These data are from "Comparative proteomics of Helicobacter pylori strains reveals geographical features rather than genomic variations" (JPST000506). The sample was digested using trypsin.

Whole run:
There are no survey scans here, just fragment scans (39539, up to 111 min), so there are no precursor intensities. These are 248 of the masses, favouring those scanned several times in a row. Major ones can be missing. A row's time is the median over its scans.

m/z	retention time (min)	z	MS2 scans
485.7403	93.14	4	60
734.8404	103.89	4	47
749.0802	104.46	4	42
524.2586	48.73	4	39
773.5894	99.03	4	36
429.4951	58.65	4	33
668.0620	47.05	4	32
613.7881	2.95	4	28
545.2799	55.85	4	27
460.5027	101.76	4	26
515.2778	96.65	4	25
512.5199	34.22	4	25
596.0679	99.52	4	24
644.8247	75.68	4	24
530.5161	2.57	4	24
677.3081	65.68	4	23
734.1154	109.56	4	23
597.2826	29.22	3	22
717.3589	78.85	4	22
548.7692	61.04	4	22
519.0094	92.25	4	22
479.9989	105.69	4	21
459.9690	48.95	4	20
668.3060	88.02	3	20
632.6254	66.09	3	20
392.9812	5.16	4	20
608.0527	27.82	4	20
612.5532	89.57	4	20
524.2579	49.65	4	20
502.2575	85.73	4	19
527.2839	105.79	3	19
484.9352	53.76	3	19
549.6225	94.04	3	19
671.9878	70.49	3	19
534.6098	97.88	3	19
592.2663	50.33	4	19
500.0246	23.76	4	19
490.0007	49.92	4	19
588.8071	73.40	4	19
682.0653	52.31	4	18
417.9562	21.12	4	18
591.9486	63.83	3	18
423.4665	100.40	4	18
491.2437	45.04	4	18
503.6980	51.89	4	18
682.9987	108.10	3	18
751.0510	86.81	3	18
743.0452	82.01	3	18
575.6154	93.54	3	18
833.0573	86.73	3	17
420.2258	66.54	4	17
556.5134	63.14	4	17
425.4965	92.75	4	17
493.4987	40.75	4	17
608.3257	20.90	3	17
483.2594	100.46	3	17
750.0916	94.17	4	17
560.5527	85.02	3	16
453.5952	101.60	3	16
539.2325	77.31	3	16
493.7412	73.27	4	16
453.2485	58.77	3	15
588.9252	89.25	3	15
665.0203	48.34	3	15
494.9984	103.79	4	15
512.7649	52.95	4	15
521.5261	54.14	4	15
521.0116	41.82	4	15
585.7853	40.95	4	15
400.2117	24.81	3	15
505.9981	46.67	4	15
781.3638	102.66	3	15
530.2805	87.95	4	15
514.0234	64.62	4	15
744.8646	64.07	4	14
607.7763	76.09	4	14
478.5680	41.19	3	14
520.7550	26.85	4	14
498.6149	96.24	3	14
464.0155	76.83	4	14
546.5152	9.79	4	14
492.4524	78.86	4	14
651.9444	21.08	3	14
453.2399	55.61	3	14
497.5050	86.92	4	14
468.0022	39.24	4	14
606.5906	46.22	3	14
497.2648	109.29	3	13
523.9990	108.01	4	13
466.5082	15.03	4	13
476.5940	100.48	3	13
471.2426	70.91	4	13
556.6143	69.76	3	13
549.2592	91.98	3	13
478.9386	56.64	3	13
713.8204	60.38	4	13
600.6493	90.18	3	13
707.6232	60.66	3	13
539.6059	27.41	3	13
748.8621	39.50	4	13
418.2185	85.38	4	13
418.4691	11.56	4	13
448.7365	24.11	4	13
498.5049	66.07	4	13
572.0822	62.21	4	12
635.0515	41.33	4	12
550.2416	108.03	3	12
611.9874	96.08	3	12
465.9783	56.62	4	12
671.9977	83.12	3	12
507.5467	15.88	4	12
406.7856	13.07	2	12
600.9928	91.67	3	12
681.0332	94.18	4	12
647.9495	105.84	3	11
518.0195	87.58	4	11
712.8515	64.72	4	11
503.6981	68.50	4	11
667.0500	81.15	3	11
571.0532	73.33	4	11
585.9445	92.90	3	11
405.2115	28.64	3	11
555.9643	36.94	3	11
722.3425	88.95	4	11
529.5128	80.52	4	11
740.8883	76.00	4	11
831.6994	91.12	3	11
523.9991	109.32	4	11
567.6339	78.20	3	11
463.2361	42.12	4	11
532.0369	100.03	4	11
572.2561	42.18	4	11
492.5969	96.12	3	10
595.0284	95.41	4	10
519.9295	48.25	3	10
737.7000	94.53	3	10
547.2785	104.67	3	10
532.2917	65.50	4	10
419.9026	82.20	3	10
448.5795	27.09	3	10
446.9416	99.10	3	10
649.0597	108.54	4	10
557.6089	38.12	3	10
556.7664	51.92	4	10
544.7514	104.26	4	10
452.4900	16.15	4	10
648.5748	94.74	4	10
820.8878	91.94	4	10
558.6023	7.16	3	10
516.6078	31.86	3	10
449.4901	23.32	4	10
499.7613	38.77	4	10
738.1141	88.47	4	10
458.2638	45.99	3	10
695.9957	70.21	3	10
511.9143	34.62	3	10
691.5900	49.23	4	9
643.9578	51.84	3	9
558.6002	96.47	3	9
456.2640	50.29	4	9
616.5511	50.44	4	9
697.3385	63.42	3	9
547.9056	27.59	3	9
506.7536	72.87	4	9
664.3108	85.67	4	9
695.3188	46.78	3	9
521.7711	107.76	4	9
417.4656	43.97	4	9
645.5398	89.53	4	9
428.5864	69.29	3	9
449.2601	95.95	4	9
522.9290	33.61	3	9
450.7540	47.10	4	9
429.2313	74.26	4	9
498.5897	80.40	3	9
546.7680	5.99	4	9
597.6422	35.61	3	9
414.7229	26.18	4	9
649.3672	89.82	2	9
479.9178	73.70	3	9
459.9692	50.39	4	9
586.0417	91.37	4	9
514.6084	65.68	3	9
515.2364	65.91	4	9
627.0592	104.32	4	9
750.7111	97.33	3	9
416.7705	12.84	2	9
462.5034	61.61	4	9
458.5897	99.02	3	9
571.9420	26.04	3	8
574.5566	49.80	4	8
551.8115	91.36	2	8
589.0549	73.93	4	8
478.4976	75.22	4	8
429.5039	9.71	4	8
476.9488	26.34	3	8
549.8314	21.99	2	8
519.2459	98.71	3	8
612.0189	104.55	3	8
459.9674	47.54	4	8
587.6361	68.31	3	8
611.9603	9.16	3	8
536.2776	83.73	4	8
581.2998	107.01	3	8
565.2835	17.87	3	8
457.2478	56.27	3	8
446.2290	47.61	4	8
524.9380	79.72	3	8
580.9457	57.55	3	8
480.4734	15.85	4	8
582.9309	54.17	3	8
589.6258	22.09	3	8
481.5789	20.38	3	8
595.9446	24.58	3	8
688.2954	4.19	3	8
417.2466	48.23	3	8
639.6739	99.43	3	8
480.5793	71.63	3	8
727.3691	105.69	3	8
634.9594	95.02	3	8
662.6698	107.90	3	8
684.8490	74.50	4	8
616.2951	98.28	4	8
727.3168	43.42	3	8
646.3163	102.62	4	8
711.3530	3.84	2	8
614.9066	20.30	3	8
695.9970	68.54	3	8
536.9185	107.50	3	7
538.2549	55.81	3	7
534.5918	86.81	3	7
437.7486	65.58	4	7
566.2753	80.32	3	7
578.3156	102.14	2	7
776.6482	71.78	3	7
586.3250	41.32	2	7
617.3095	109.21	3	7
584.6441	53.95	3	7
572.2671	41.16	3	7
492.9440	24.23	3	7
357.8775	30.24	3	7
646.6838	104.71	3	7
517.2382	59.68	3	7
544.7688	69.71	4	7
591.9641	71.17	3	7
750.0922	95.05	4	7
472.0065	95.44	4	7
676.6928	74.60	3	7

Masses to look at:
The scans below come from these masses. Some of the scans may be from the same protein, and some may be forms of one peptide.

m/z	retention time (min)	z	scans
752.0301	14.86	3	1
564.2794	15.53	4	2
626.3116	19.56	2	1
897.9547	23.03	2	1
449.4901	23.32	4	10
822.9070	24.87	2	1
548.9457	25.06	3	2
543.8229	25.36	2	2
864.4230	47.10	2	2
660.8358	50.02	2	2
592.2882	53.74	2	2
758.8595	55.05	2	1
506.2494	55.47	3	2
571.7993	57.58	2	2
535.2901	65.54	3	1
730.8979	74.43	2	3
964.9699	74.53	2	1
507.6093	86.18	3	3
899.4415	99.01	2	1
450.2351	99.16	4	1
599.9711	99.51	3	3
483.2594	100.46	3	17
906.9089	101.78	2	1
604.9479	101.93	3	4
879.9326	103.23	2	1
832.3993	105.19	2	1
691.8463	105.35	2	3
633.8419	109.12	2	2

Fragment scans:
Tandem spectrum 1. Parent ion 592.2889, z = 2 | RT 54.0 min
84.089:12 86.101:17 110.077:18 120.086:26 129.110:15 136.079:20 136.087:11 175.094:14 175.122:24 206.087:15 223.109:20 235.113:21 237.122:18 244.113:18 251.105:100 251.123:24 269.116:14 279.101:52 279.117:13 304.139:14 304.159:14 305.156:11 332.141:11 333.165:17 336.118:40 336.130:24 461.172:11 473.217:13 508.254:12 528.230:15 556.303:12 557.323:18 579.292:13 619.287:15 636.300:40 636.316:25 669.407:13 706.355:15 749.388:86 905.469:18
Peaks accounted for:
m/z 175.12: y1 +R
m/z 304.16: y2 +E
m/z 508.25: y4 +GF
m/z 579.29: y5 +A
m/z 636.32: y6 +G
m/z 749.39: y7 +I
m/z 905.47: y9 +GV
m/z 279.10: b2 +DY
m/z 336.12: b3 +G
m/z 619.29: y6-NH3
m/z 251.11: a2
m/z 136.08: immonium Y
Potential peptides:
1) DYGVIGAGFER (prob. 99%)

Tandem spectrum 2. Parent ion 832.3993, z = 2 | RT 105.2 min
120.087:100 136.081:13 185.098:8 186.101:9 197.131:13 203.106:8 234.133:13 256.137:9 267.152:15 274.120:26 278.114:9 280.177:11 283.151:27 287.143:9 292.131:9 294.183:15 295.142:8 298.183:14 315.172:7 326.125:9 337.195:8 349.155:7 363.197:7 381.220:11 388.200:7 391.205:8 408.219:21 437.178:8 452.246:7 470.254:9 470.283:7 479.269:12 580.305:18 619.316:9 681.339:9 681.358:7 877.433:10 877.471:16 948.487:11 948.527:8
Peaks accounted for:
m/z 294.18: y2 +FK
m/z 408.22: y3 +N
m/z 479.27: y4 +A
m/z 580.31: y5 +T
m/z 681.36: y6 +T
m/z 877.47: y8 +PV
m/z 948.53: y9 +A
m/z 292.13: b3 +GSF
m/z 391.21: y3-NH3
m/z 274.12: b3-H2O
m/z 298.18: internal PVT
m/z 349.16: internal YNA
Potential peptides:
1) GSFFYNAPVTTANFK (prob. 99%)

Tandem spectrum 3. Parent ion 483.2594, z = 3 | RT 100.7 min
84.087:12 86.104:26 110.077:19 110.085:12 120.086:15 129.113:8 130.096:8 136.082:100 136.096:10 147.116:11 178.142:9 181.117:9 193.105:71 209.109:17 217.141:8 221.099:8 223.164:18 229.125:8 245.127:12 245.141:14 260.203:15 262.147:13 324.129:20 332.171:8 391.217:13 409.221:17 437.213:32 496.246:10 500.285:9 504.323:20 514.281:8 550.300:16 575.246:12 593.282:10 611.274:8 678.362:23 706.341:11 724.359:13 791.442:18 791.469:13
Peaks accounted for:
m/z 147.12: y1 +K
m/z 260.20: y2 +L
m/z 504.32: y4 +PF
m/z 678.36: y6 +SS
m/z 791.47: y7 +I
m/z 500.29: y9++ +AH
m/z 221.10: b2 +GY
m/z 193.11: a2
m/z 324.13: internal DAH
m/z 409.22: internal AHIS
m/z 437.21: internal LDAH
Potential peptides:
1) GYLDAHISSPFLK (prob. 99%)

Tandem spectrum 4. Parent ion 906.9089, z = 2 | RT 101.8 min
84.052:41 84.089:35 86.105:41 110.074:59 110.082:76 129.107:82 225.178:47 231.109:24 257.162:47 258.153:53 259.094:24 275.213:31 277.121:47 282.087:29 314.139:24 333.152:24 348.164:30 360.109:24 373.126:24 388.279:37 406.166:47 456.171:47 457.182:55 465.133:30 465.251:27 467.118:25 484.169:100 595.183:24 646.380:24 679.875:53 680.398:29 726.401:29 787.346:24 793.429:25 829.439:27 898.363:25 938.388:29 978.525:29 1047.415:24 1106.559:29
Peaks accounted for:
m/z 275.21: y2 +KK
m/z 388.28: y3 +L
m/z 646.38: y5 +EE
m/z 793.43: y6 +F
m/z 978.53: y8 +NA
m/z 1106.56: y9 +Q
m/z 465.13: b4
Potential peptides:
1) M(ox)SDDELQNAFEELKK (prob. 90%)

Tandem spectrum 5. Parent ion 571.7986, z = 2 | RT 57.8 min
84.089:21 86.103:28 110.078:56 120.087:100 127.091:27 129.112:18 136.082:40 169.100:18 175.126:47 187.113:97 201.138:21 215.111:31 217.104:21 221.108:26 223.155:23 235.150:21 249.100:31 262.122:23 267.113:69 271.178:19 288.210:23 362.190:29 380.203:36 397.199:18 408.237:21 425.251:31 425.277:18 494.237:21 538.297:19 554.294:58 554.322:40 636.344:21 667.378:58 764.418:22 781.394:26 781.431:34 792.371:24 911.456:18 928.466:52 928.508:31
Peaks accounted for:
m/z 288.21: y2 +LR
m/z 425.25: y3 +H
m/z 554.29: y4 +E
m/z 667.38: y5 +I
m/z 781.43: y6 +N
m/z 928.51: y7 +F
m/z 271.18: y2-NH3
m/z 408.24: y3-NH3
m/z 764.42: y6-NH3
m/z 911.46: y7-NH3
m/z 187.11: a2
m/z 494.24: internal NIEH
m/z 129.11: immonium R
Potential peptides:
1) DVFNIEHLR (prob. 99%)

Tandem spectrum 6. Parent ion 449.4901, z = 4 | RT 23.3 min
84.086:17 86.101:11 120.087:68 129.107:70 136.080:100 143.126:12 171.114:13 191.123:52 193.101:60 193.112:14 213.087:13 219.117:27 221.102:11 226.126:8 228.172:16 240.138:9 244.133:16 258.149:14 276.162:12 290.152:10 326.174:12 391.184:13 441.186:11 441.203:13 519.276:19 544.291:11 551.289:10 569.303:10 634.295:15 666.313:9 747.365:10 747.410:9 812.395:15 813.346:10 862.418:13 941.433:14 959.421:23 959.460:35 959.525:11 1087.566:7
Peaks accounted for:
m/z 276.16: y2 +EK
m/z 391.18: y3 +D
m/z 519.28: y4 +K
m/z 634.30: y5 +D
m/z 747.41: y6 +L
m/z 862.42: y7 +D
m/z 959.46: y8 +P
m/z 1087.57: y9 +K
m/z 544.29: y9++
m/z 258.15: y2-H2O
m/z 941.43: y8-H2O
m/z 193.10: a2
m/z 290.15: internal AFA
m/z 326.17: internal PDL
m/z 441.20: internal PDLD
m/z 569.30: internal PDLDK
Potential peptides:
1) GYAFAVVKPDLDKDEK (prob. 99%)

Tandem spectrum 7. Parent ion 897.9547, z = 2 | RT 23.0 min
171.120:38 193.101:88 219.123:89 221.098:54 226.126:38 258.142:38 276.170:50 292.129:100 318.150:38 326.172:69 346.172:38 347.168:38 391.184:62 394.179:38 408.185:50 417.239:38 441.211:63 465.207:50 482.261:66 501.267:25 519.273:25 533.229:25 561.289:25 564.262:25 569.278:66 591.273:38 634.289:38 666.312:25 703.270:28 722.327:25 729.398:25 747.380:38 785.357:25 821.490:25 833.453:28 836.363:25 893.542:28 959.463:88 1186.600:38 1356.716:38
The same neutral mass as scan 6, at another charge and at about the same time. Recurring here: scan 6's y3, y4, y5 and y8.
Peaks accounted for:
m/z 391.18: y3 +DEK
m/z 519.27: y4 +K
m/z 634.29: y5 +D
m/z 747.38: y6 +L
m/z 959.46: y8 +PD
m/z 1186.60: y10 +VK
m/z 1356.72: y12 +AV
m/z 221.10: b2 +GY
m/z 292.13: b3 +A
m/z 258.14: y2-H2O
m/z 501.27: y4-H2O
m/z 729.40: y6-H2O
m/z 591.27: b6-H2O
m/z 193.10: a2
m/z 326.17: internal PDL
Potential peptides:
1) GYAFAVVKPDLDKDEK (prob. 99%)

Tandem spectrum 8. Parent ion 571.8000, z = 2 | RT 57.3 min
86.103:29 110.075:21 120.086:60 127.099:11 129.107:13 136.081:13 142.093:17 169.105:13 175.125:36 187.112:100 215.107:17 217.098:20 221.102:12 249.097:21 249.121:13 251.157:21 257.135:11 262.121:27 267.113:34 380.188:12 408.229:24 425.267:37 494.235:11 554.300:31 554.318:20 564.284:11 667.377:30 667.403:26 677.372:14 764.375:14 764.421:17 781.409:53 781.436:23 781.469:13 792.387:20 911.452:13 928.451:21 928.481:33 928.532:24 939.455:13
The same precursor as scan 5. Recurring here: scan 5's y4, y5 and y6.
Peaks accounted for:
m/z 175.13: y1 +R
m/z 425.27: y3 +HL
m/z 554.30: y4 +E
m/z 667.38: y5 +I
m/z 781.44: y6 +N
m/z 928.48: y7 +F
m/z 215.11: b2 +DV
m/z 408.23: y3-NH3
m/z 764.42: y6-NH3
m/z 911.45: y7-NH3
m/z 187.11: a2
m/z 494.24: internal NIEH
m/z 110.08: immonium H
Potential peptides:
1) DVFNIEHLR (prob. 99%)

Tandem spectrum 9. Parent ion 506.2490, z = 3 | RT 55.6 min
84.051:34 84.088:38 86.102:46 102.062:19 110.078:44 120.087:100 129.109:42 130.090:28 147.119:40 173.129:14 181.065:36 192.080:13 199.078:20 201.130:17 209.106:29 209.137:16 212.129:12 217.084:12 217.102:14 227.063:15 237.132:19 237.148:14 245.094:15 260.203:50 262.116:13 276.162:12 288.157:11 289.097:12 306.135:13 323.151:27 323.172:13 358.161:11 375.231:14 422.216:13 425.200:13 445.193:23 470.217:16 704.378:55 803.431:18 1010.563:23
Peaks accounted for:
m/z 147.12: y1 +K
m/z 260.20: y2 +L
m/z 375.23: y3 +D
m/z 704.38: y6 +SLE
m/z 803.43: y7 +V
m/z 130.09: y1-NH3
m/z 227.06: b2-H2O
m/z 217.08: a2
m/z 323.15: internal NAH
m/z 422.22: internal NAHV
m/z 470.22: internal FNAH
Potential peptides:
1) EDFNAHVSLEDLK (prob. 85%)

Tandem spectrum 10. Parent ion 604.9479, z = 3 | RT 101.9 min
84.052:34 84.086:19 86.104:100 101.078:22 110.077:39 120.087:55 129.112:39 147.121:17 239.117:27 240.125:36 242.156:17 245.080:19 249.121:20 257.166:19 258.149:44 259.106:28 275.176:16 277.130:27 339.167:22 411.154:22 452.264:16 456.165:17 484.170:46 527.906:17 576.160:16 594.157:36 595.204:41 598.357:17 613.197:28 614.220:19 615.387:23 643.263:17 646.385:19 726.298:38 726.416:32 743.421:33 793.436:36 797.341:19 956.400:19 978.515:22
The same neutral mass as scan 4, in a different charge state and at about the same time. The peaks in common include scan 4's y5, y6 and y8.
Peaks accounted for:
m/z 646.39: y5
m/z 793.44: y6 +F
m/z 978.52: y8 +NA
m/z 594.16: b5
m/z 576.16: b5-H2O
m/z 643.26: b6-CH4SO
m/z 956.40: b9-CH4SO
Potential peptides:
1) M(ox)SDDELQNAFEELKK (prob. 90%)

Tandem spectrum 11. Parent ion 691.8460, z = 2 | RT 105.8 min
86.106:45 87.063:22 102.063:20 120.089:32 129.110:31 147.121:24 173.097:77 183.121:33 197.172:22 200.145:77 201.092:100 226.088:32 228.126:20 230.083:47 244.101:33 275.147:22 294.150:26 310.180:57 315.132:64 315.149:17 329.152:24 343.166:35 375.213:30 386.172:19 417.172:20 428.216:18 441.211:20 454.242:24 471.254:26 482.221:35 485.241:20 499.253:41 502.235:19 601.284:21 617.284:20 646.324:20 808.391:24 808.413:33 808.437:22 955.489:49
Peaks accounted for:
m/z 310.18: y2 +YK
m/z 808.41: y7
m/z 955.49: y8 +F
m/z 201.09: b2 +AE
m/z 315.13: b3 +N
m/z 428.22: b4 +L
m/z 173.10: a2
m/z 329.15: internal VDN
m/z 343.17: internal DNL
m/z 386.17: internal GVDN
Potential peptides:
1) AENLFGVDNLYK (prob. 90%)

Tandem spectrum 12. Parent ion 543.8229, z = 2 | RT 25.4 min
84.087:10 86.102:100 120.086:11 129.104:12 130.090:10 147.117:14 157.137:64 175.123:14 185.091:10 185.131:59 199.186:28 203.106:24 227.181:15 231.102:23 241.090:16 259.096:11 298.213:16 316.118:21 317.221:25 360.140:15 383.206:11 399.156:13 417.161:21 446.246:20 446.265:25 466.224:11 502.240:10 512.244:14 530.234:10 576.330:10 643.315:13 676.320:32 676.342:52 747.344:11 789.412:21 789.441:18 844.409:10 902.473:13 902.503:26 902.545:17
Peaks accounted for:
m/z 147.12: y1 +K
m/z 317.22: y3 +GI
m/z 446.27: y4 +E
m/z 676.34: y6 +TE
m/z 789.44: y7 +I
m/z 902.50: y8 +L
m/z 185.13: b2 +AI
m/z 298.21: b3 +L
m/z 129.10: y1-H2O
m/z 130.09: y1-NH3
m/z 157.14: a2
m/z 316.12: internal EEG
m/z 360.14: internal TEE
m/z 417.16: internal TEEG
Potential peptides:
1) AILITEEGIK (prob. 99%)

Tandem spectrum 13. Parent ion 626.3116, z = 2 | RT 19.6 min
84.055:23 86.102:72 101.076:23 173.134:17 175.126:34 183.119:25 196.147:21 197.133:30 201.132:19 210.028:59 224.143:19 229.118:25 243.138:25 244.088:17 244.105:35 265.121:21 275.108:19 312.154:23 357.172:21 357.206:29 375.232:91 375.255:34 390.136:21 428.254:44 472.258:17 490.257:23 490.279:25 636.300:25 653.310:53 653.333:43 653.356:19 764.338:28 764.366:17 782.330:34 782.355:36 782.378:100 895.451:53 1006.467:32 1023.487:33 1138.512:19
Peaks accounted for:
m/z 175.13: y1 +R
m/z 375.23: y3 +SL
m/z 490.26: y4 +D
m/z 653.33: y5 +Y
m/z 782.38: y6 +E
m/z 895.45: y7 +L
m/z 1023.49: y8 +Q
m/z 1138.51: y9 +D
m/z 229.12: b2 +LD
m/z 357.17: b3 +Q
m/z 472.26: y4-H2O
m/z 636.30: y5-NH3
m/z 764.37: y6-H2O
m/z 1006.47: y8-NH3
m/z 244.09: internal DQ
Potential peptides:
1) LDQLEYDSLR (prob. 99%)

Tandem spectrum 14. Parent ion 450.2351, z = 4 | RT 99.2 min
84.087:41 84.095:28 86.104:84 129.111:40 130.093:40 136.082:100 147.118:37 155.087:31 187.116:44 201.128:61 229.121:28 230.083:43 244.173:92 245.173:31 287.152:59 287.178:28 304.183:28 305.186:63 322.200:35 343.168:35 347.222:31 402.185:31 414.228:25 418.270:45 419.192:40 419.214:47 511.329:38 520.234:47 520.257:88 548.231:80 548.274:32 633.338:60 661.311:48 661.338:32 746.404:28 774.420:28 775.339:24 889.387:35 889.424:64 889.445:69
Peaks accounted for:
m/z 147.12: y1 +K
m/z 305.19: y3 +SA
m/z 418.27: y4 +I
m/z 304.18: b2 +FR
m/z 419.21: b3 +D
m/z 548.23: b4 +E
m/z 661.34: b5 +L
m/z 774.42: b6 +L
m/z 889.45: b7 +D
m/z 633.34: b10++ +VNY
m/z 130.09: y1-NH3
m/z 201.13: y2-NH3
m/z 287.18: y3-H2O
m/z 287.15: b2-NH3
m/z 402.19: b3-NH3
m/z 520.26: a4
m/z 129.11: immonium R
Potential peptides:
1) FRDELLDVNYDISAK (prob. 99%)

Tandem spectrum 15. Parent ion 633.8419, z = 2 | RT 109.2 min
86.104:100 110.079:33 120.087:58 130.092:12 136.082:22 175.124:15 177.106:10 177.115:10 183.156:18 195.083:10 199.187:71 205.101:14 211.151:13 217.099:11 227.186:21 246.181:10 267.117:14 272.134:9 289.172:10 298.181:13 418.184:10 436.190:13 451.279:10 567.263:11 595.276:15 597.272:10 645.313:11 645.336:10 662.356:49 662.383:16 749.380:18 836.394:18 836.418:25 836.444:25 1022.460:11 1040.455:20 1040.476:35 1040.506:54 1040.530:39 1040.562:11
Peaks accounted for:
m/z 662.36: y5
m/z 749.38: y6 +S
m/z 836.42: y7 +S
m/z 1040.51: y9 +GF
m/z 272.13: y2-NH3
m/z 645.34: y5-NH3
Potential peptides:
1) LLGFSSPLYNR (prob. 75%)
2) LIGFSSPLYNR (prob. 20%)
The sequence fits with Ile and with Leu.

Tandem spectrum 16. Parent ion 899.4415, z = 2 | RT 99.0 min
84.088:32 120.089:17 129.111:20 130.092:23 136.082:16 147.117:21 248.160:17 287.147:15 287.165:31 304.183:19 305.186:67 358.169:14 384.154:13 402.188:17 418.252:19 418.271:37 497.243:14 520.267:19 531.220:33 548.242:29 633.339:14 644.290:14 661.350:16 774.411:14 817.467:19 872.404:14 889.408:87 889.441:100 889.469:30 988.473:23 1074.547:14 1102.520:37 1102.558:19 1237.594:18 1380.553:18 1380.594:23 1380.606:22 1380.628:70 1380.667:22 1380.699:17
Same neutral mass as scan 14, in a different charge state and at about the same time. Shared peaks include that scan's b2, b4, b5, b6, b7, y1, y3 and y4.
Peaks accounted for:
m/z 147.12: y1 +K
m/z 305.19: y3 +SA
m/z 418.27: y4 +I
m/z 304.18: b2 +FR
m/z 548.24: b4 +DE
m/z 661.35: b5 +L
m/z 774.41: b6 +L
m/z 889.44: b7 +D
m/z 988.47: b8 +V
m/z 1102.56: b9 +N
m/z 1380.63: b11 +YD
m/z 287.17: y3-H2O
m/z 287.15: b2-NH3
m/z 402.19: b3-NH3
m/z 531.22: b4-NH3
m/z 644.29: b5-NH3
m/z 872.40: b7-NH3
m/z 633.34: a5
m/z 129.11: immonium R
Potential peptides:
1) FRDELLDVNYDISAK (prob. 99%)

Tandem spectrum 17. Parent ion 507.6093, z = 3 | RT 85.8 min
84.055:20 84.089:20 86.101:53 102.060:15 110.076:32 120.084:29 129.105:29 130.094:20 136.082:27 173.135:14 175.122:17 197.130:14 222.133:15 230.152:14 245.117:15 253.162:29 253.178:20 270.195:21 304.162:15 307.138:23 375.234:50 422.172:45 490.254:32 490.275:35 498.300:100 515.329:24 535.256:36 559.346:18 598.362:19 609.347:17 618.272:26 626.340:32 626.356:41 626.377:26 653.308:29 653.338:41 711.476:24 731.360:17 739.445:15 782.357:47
Compared with scan 13, the neutral mass is about 269.20 Da heavier. The peaks in common include scan 13's y1, y3, y4 and y5. Moved by the same mass: that scan's b3 to 626.36 (b5 here).
Peaks accounted for:
m/z 175.12: y1 +R
m/z 375.23: y3 +SL
m/z 490.25: y4 +D
m/z 653.34: y5 +Y
m/z 782.36: y6 +E
m/z 270.20: b2 +LR
m/z 498.30: b4 +LD
m/z 626.36: b5 +Q
m/z 739.45: b6 +L
m/z 253.16: b2-NH3
m/z 609.35: b5-NH3
m/z 598.36: a5
Potential peptides:
1) LRLDQLEYDSLR (prob. 99%)

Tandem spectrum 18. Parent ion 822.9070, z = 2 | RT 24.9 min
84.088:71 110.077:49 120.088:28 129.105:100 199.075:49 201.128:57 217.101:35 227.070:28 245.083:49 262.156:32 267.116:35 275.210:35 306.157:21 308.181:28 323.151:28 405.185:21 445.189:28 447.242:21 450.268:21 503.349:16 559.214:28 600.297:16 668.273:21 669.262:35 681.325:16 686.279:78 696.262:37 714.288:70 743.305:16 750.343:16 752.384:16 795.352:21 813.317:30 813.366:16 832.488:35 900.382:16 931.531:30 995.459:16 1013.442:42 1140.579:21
Peaks accounted for:
m/z 275.21: y2 +KK
m/z 832.49: y7
m/z 931.53: y8 +V
m/z 245.08: b2 +ED
m/z 714.29: b6
m/z 813.37: b7 +V
m/z 900.38: b8 +S
m/z 1013.44: b9 +L
m/z 129.11: y1-H2O
m/z 227.07: b2-H2O
m/z 559.21: b5-H2O
m/z 696.26: b6-H2O
m/z 795.35: b7-H2O
m/z 995.46: b9-H2O
m/z 323.15: internal NAH
m/z 445.19: internal SLED
Potential peptides:
1) EDFNAHVSLEDLKK (prob. 90%)

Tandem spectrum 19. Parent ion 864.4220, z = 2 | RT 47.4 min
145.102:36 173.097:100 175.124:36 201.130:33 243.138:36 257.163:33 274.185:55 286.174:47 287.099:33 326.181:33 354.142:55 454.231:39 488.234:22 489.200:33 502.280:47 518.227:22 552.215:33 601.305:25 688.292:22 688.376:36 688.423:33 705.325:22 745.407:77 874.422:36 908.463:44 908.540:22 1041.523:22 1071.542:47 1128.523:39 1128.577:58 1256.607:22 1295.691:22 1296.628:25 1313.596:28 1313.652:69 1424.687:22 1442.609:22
Peaks accounted for:
m/z 175.12: y1 +R
m/z 274.19: y2 +V
m/z 502.28: y4 +VE
m/z 688.38: y6 +SV
m/z 745.41: y7 +G
m/z 908.46: y8 +Y
m/z 1071.54: y9 +Y
m/z 1128.58: y10 +G
m/z 1256.61: y11 +Q
m/z 1313.65: y12 +G
m/z 173.10: b2 +TA
m/z 286.17: b3 +L
m/z 257.16: y2-NH3
m/z 1296.63: y12-NH3
m/z 1424.69: y13-H2O
m/z 454.23: b5-H2O
m/z 145.10: a2
Potential peptides:
1) TALEGQGYYGSVVEVR (prob. 99%)

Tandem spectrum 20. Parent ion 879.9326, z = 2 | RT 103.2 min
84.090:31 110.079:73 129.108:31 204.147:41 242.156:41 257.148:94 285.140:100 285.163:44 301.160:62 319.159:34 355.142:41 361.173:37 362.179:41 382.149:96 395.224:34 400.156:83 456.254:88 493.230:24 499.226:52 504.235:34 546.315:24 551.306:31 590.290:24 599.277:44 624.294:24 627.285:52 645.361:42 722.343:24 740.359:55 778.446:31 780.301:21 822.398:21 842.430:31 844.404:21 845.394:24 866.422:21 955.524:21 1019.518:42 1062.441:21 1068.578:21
Peaks accounted for:
m/z 319.16: y3 +DGK
m/z 645.36: y6 +VLN
m/z 1019.52: y10
m/z 285.14: b2 +HF
m/z 400.16: b3 +D
m/z 499.23: b4 +V
m/z 627.29: b5 +Q
m/z 740.36: b6 +L
m/z 301.16: y3-H2O
m/z 842.43: y9-CH4SO
m/z 955.52: y10-CH4SO
m/z 382.15: b3-H2O
m/z 722.34: b6-H2O
m/z 257.15: a2
Potential peptides:
1) HFDVQLIGGM(ox)VLNDGK (prob. 90%)

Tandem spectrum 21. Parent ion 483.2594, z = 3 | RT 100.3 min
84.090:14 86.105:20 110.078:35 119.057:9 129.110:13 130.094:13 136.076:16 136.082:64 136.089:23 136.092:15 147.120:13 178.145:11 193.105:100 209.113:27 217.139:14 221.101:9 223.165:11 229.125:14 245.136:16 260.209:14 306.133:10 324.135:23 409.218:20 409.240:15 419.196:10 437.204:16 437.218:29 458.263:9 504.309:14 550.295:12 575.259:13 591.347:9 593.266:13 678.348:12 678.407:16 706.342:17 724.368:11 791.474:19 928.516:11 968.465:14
Peaks accounted for:
m/z 504.31: y4
m/z 591.35: y5 +S
m/z 678.41: y6 +S
m/z 791.47: y7 +I
m/z 928.52: y8 +H
m/z 221.10: b2 +GY
m/z 193.11: a2
m/z 324.14: internal DAH
m/z 409.22: internal AHIS
m/z 419.20: internal SSPF
m/z 437.22: internal LDAH
m/z 136.08: immonium Y
Potential peptides:
1) GYLDAHISSPFLK (prob. 99%)

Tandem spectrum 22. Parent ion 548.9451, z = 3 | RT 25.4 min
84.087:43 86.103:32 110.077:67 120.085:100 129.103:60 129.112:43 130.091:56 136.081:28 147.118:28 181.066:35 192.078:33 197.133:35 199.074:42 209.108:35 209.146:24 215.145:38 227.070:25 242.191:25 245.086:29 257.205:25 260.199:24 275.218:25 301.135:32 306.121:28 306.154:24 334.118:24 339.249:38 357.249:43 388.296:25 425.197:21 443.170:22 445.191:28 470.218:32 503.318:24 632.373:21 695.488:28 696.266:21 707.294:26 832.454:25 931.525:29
Same neutral mass as scan 18, in a different charge state. The peaks in common include that scan's b2, y2 and y8.
Peaks accounted for:
m/z 147.12: y1 +K
m/z 275.22: y2 +K
m/z 388.30: y3 +L
m/z 503.32: y4 +D
m/z 632.37: y5 +E
m/z 832.45: y7 +SL
m/z 931.53: y8 +V
m/z 245.09: b2 +ED
m/z 129.10: y1-H2O
m/z 130.09: y1-NH3
m/z 257.21: y2-H2O
m/z 227.07: b2-H2O
m/z 696.27: b6-H2O
m/z 470.22: internal FNAH
m/z 120.09: immonium F
Potential peptides:
1) EDFNAHVSLEDLKK (prob. 85%)
2) EDFNTHVGLEDLKK (prob. 15%)
The fragments do not clearly separate these candidates.

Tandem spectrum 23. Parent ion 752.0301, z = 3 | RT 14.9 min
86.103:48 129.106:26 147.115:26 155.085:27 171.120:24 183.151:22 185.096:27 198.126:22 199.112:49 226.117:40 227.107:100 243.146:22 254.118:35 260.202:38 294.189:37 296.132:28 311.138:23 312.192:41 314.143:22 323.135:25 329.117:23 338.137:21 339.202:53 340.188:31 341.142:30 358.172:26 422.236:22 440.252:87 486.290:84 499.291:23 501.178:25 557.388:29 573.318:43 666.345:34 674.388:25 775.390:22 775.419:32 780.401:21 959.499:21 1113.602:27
Peaks accounted for:
m/z 147.12: y1 +K
m/z 260.20: y2 +I
m/z 486.29: y4 +PE
m/z 573.32: y5 +S
m/z 674.39: y6 +T
m/z 775.42: y7 +T
m/z 1113.60: y11
m/z 199.11: b2 +TP
m/z 312.19: b3 +L
m/z 440.25: b4 +Q
m/z 666.35: b6 +PE
m/z 780.40: b7 +N
m/z 129.11: y1-H2O
m/z 294.19: b3-H2O
m/z 422.24: b4-H2O
m/z 155.09: internal PG
m/z 185.10: internal SP
m/z 198.13: internal QP-CO
m/z 226.12: internal QP
m/z 227.11: internal PE
m/z 323.14: internal PEN-H2O
m/z 339.20: internal PLQ
m/z 340.19: internal PEI
m/z 341.14: internal PEN
m/z 501.18: internal PENC(cam)
Potential peptides:
1) TPLQPENC(cam)SNPGAITTSPEIK (prob. 99%)

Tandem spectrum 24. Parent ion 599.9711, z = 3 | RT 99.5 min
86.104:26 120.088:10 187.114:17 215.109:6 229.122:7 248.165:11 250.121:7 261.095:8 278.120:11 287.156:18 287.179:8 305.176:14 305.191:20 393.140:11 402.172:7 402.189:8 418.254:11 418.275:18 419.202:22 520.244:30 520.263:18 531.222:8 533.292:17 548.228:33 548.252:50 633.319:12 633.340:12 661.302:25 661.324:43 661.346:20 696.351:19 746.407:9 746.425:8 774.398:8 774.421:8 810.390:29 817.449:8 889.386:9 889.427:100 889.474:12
The same neutral mass as scan 14, in a different charge state and at about the same time. Recurring here: that scan's b5, b6, b7 and y4.
Peaks accounted for:
m/z 305.18: y3 +SAK
m/z 418.28: y4 +I
m/z 533.29: y5 +D
m/z 696.35: y6 +Y
m/z 810.39: y7 +N
m/z 419.20: b3 +FRD
m/z 548.25: b4 +E
m/z 661.32: b5 +L
m/z 774.42: b6 +L
m/z 889.43: b7 +D
m/z 633.32: b10++ +VNY
m/z 287.18: y3-H2O
m/z 287.16: b2-NH3
m/z 402.17: b3-NH3
m/z 531.22: b4-NH3
m/z 520.24: a4
m/z 633.34: a5
m/z 746.43: a6
m/z 229.12: internal LD
m/z 393.14: internal NYD
Potential peptides:
1) FRDELLDVNYDISAK (prob. 99%)

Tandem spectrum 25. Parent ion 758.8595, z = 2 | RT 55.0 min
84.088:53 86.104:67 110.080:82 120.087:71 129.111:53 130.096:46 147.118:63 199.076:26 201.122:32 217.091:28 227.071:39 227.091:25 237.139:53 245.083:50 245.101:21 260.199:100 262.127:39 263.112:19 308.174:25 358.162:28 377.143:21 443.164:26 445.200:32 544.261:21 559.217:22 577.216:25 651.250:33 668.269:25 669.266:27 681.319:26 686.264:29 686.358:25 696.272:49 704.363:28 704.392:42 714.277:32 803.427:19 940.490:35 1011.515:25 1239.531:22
Same neutral mass as scan 9, in a different charge state. Recurring here: scan 9's y1, y2, y6 and y7.
Peaks accounted for:
m/z 147.12: y1 +K
m/z 260.20: y2 +L
m/z 704.39: y6
m/z 803.43: y7 +V
m/z 940.49: y8 +H
m/z 1011.52: y9 +A
m/z 245.08: b2 +ED
m/z 577.22: b5 +FNA
m/z 714.28: b6 +H
m/z 686.36: y6-H2O
m/z 227.07: b2-H2O
m/z 559.22: b5-H2O
m/z 696.27: b6-H2O
m/z 1239.53: b11-H2O
m/z 358.16: internal LED
m/z 377.14: internal DFN
Potential peptides:
1) EDFNAHVSLEDLK (prob. 99%)

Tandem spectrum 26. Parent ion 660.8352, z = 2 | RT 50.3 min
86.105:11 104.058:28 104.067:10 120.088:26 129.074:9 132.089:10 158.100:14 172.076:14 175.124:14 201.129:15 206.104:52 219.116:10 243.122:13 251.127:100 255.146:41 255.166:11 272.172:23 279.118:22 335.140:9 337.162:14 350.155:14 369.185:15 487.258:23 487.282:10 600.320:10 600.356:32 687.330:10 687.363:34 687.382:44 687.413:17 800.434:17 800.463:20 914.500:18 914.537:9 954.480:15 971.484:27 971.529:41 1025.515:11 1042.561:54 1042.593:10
Peaks accounted for:
m/z 175.12: y1 +R
m/z 272.17: y2 +P
m/z 487.26: y4 +TN
m/z 600.36: y5 +L
m/z 687.38: y6 +S
m/z 800.46: y7 +L
m/z 914.50: y8 +N
m/z 971.53: y9 +G
m/z 1042.56: y10 +A
m/z 279.12: b2 +MF
m/z 350.16: b3 +A
m/z 255.15: y2-NH3
m/z 369.19: y3-NH3
m/z 251.13: a2
m/z 172.08: internal GN
m/z 219.12: internal FA
Potential peptides:
1) MFAGNLSLTNPR (prob. 99%)

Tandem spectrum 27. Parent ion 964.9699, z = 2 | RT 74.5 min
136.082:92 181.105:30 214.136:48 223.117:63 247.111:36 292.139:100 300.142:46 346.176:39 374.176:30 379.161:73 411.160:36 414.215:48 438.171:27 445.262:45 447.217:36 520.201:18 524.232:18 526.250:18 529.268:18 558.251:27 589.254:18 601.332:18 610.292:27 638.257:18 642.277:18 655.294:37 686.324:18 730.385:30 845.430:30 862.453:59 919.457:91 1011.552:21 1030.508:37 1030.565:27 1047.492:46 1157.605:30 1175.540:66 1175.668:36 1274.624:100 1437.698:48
Peaks accounted for:
m/z 445.26: y4
m/z 601.33: y6 +GV
m/z 862.45: y9 +GGF
m/z 919.46: y10 +G
m/z 1047.49: y11 +Q
m/z 1175.54: y12 +Q
m/z 1274.62: y13 +V
m/z 1437.70: y14 +Y
m/z 655.29: b5
m/z 845.43: y9-NH3
m/z 1030.51: y11-NH3
m/z 346.18: b3-H2O
m/z 638.26: b5-NH3
Potential peptides:
1) ISYQYVQQGGGFGVNVGR (prob. 90%)

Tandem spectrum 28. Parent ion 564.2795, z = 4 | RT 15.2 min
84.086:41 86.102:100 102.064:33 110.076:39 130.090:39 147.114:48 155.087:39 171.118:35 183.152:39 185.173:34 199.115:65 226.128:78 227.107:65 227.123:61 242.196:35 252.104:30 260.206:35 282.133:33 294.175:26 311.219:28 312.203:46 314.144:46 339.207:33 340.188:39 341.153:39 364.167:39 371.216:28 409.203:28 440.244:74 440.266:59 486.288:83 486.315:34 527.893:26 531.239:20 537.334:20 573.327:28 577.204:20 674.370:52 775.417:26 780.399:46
Same neutral mass as scan 23, at another charge and at about the same time. Shared peaks include that scan's b2, b4, b7, y1, y2, y4, y5 and y7.
Peaks accounted for:
m/z 147.11: y1 +K
m/z 260.21: y2 +I
m/z 486.29: y4 +PE
m/z 573.33: y5 +S
m/z 674.37: y6 +T
m/z 775.42: y7 +T
m/z 199.12: b2 +TP
m/z 312.20: b3 +L
m/z 440.24: b4 +Q
m/z 780.40: b7 +PEN
m/z 130.09: y1-NH3
m/z 371.22: y3-H2O
m/z 294.18: b3-H2O
m/z 171.12: a2
m/z 339.21: internal PLQ
m/z 340.19: internal PEI
m/z 341.15: internal PEN
Potential peptides:
1) TPLQPENC(cam)SNPGAITTSPEIK (prob. 99%)

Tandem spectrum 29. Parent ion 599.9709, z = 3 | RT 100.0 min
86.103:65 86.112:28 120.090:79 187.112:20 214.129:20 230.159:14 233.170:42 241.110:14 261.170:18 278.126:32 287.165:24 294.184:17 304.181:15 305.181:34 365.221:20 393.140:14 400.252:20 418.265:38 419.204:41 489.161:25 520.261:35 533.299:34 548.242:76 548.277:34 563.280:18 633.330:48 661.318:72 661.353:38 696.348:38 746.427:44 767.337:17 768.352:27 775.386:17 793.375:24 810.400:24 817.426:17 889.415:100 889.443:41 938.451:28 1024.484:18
Same precursor as scan 24. The peaks in common include scan 24's b5, b7, b10++, y3, y4, y5, y6 and y7.
Peaks accounted for:
m/z 305.18: y3 +SAK
m/z 418.27: y4 +I
m/z 533.30: y5 +D
m/z 696.35: y6 +Y
m/z 810.40: y7 +N
m/z 1024.48: y9 +DV
m/z 304.18: b2 +FR
m/z 419.20: b3 +D
m/z 548.24: b4 +E
m/z 661.32: b5 +L
m/z 889.44: b7 +LD
m/z 633.33: b10++ +VNY
m/z 287.17: y3-H2O
m/z 400.25: y4-H2O
m/z 793.38: y7-NH3
m/z 817.43: b14-H2O++
m/z 393.14: internal NYD
Potential peptides:
1) FRDELLDVNYDISAK (prob. 99%)

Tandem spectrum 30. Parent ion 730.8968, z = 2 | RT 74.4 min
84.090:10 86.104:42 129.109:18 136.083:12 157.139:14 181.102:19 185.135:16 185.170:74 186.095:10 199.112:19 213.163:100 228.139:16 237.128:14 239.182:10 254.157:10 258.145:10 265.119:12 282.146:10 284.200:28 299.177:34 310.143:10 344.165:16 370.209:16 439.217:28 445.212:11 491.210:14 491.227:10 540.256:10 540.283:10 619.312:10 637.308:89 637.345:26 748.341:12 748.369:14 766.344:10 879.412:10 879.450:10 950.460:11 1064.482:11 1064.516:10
Peaks accounted for:
m/z 439.22: y3 +YEK
m/z 540.26: y4 +T
m/z 637.31: y5 +P
m/z 766.34: y6 +E
m/z 879.45: y7 +L
m/z 950.46: y8 +A
m/z 1064.52: y9 +N
m/z 213.16: b2 +VL
m/z 284.20: b3 +A
m/z 258.15: y2-H2O
m/z 619.31: y5-H2O
m/z 748.34: y6-H2O
m/z 185.17: a2
m/z 265.12: internal TY
m/z 370.21: internal AINA
m/z 491.21: internal EPTY
Potential peptides:
1) VLAINALEPTYEK (prob. 99%)

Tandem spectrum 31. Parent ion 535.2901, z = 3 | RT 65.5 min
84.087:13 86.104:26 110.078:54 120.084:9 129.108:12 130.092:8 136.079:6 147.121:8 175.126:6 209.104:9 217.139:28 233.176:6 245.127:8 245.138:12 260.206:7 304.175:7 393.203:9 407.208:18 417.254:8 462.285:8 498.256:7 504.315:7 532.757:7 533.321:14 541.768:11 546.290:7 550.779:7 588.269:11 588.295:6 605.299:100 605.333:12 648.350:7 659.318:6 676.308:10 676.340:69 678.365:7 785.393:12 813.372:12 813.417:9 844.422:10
Compared with scan 3, the neutral mass is about 156.09 Da heavier. Recurring here: scan 3's y2, y4 and y6.
Peaks accounted for:
m/z 260.21: y2 +LK
m/z 504.32: y4 +PF
m/z 678.37: y6 +SS
m/z 605.30: b5
m/z 676.34: b6 +A
m/z 813.42: b7 +H
m/z 407.21: b7++
m/z 550.78: b10++ +ISS
m/z 605.33: y11-H2O++
m/z 588.27: b5-NH3
m/z 659.32: b6-NH3
m/z 498.26: b9-H2O++
m/z 541.77: b10-H2O++
m/z 648.35: a6
m/z 209.10: internal AH
m/z 245.13: internal PF
Potential peptides:
1) RGYLDAHISSPFLK (prob. 90%)

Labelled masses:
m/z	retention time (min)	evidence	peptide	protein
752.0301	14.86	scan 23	TPLQPENC(cam)SNPGAITTSPEIK	a variant or close relative of bamA
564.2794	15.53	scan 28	TPLQPENC(cam)SNPGAITTSPEIK	a variant or close relative of bamA
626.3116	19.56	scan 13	LDQLEYDSLR	a variant or close relative of bamA
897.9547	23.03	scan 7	GYAFAVVKPDLDKDEK	bamA
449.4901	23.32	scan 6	GYAFAVVKPDLDKDEK	bamA
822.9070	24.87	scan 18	EDFNAHVSLEDLKK	secA
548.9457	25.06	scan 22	EDFNAHVSLEDLKK	secA
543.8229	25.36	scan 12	AILITEEGIK	secA
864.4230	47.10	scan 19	TALEGQGYYGSVVEVR	bamA
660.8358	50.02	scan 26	MFAGNLSLTNPR	bamA
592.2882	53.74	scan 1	DYGVIGAGFER	bamA
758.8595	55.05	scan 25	EDFNAHVSLEDLK	secA
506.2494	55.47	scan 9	EDFNAHVSLEDLK	secA
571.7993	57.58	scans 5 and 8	DVFNIEHLR	bamA
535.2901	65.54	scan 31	RGYLDAHISSPFLK	bamA
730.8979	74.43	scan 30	VLAINALEPTYEK	a variant or close relative of secA
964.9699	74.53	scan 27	ISYQYVQQGGGFGVNVGR	a variant or close relative of bamA
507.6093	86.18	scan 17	LRLDQLEYDSLR	a variant or close relative of bamA
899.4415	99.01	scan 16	FRDELLDVNYDISAK	secA
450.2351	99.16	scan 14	FRDELLDVNYDISAK	secA
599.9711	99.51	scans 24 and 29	FRDELLDVNYDISAK	secA
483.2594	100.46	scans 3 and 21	GYLDAHISSPFLK	bamA
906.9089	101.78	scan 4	M(ox)SDDELQNAFEELKK	secA
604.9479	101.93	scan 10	M(ox)SDDELQNAFEELKK	secA
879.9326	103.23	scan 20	HFDVQLIGGM(ox)VLNDGK	secA
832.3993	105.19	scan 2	GSFFYNAPVTTANFK	bamA
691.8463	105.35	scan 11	AENLFGVDNLYK	secA
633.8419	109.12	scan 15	LLGFSSPLYNR (I or L uncertain)	bamA

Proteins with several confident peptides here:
- Scans 1, 2, 3, 5, 6, 7, 8, 13, 15, 17, 19, 21, 23, 26, 27, 28 and 31: 13 peptides of Outer membrane protein assembly factor BamA (bamA, O25369) or of its close relatives.
- Scans 4, 9, 10, 11, 12, 14, 16, 18, 20, 22, 24, 25, 29 and 30: 8 peptides of Protein translocase subunit SecA (secA, O25475) or of its close relatives.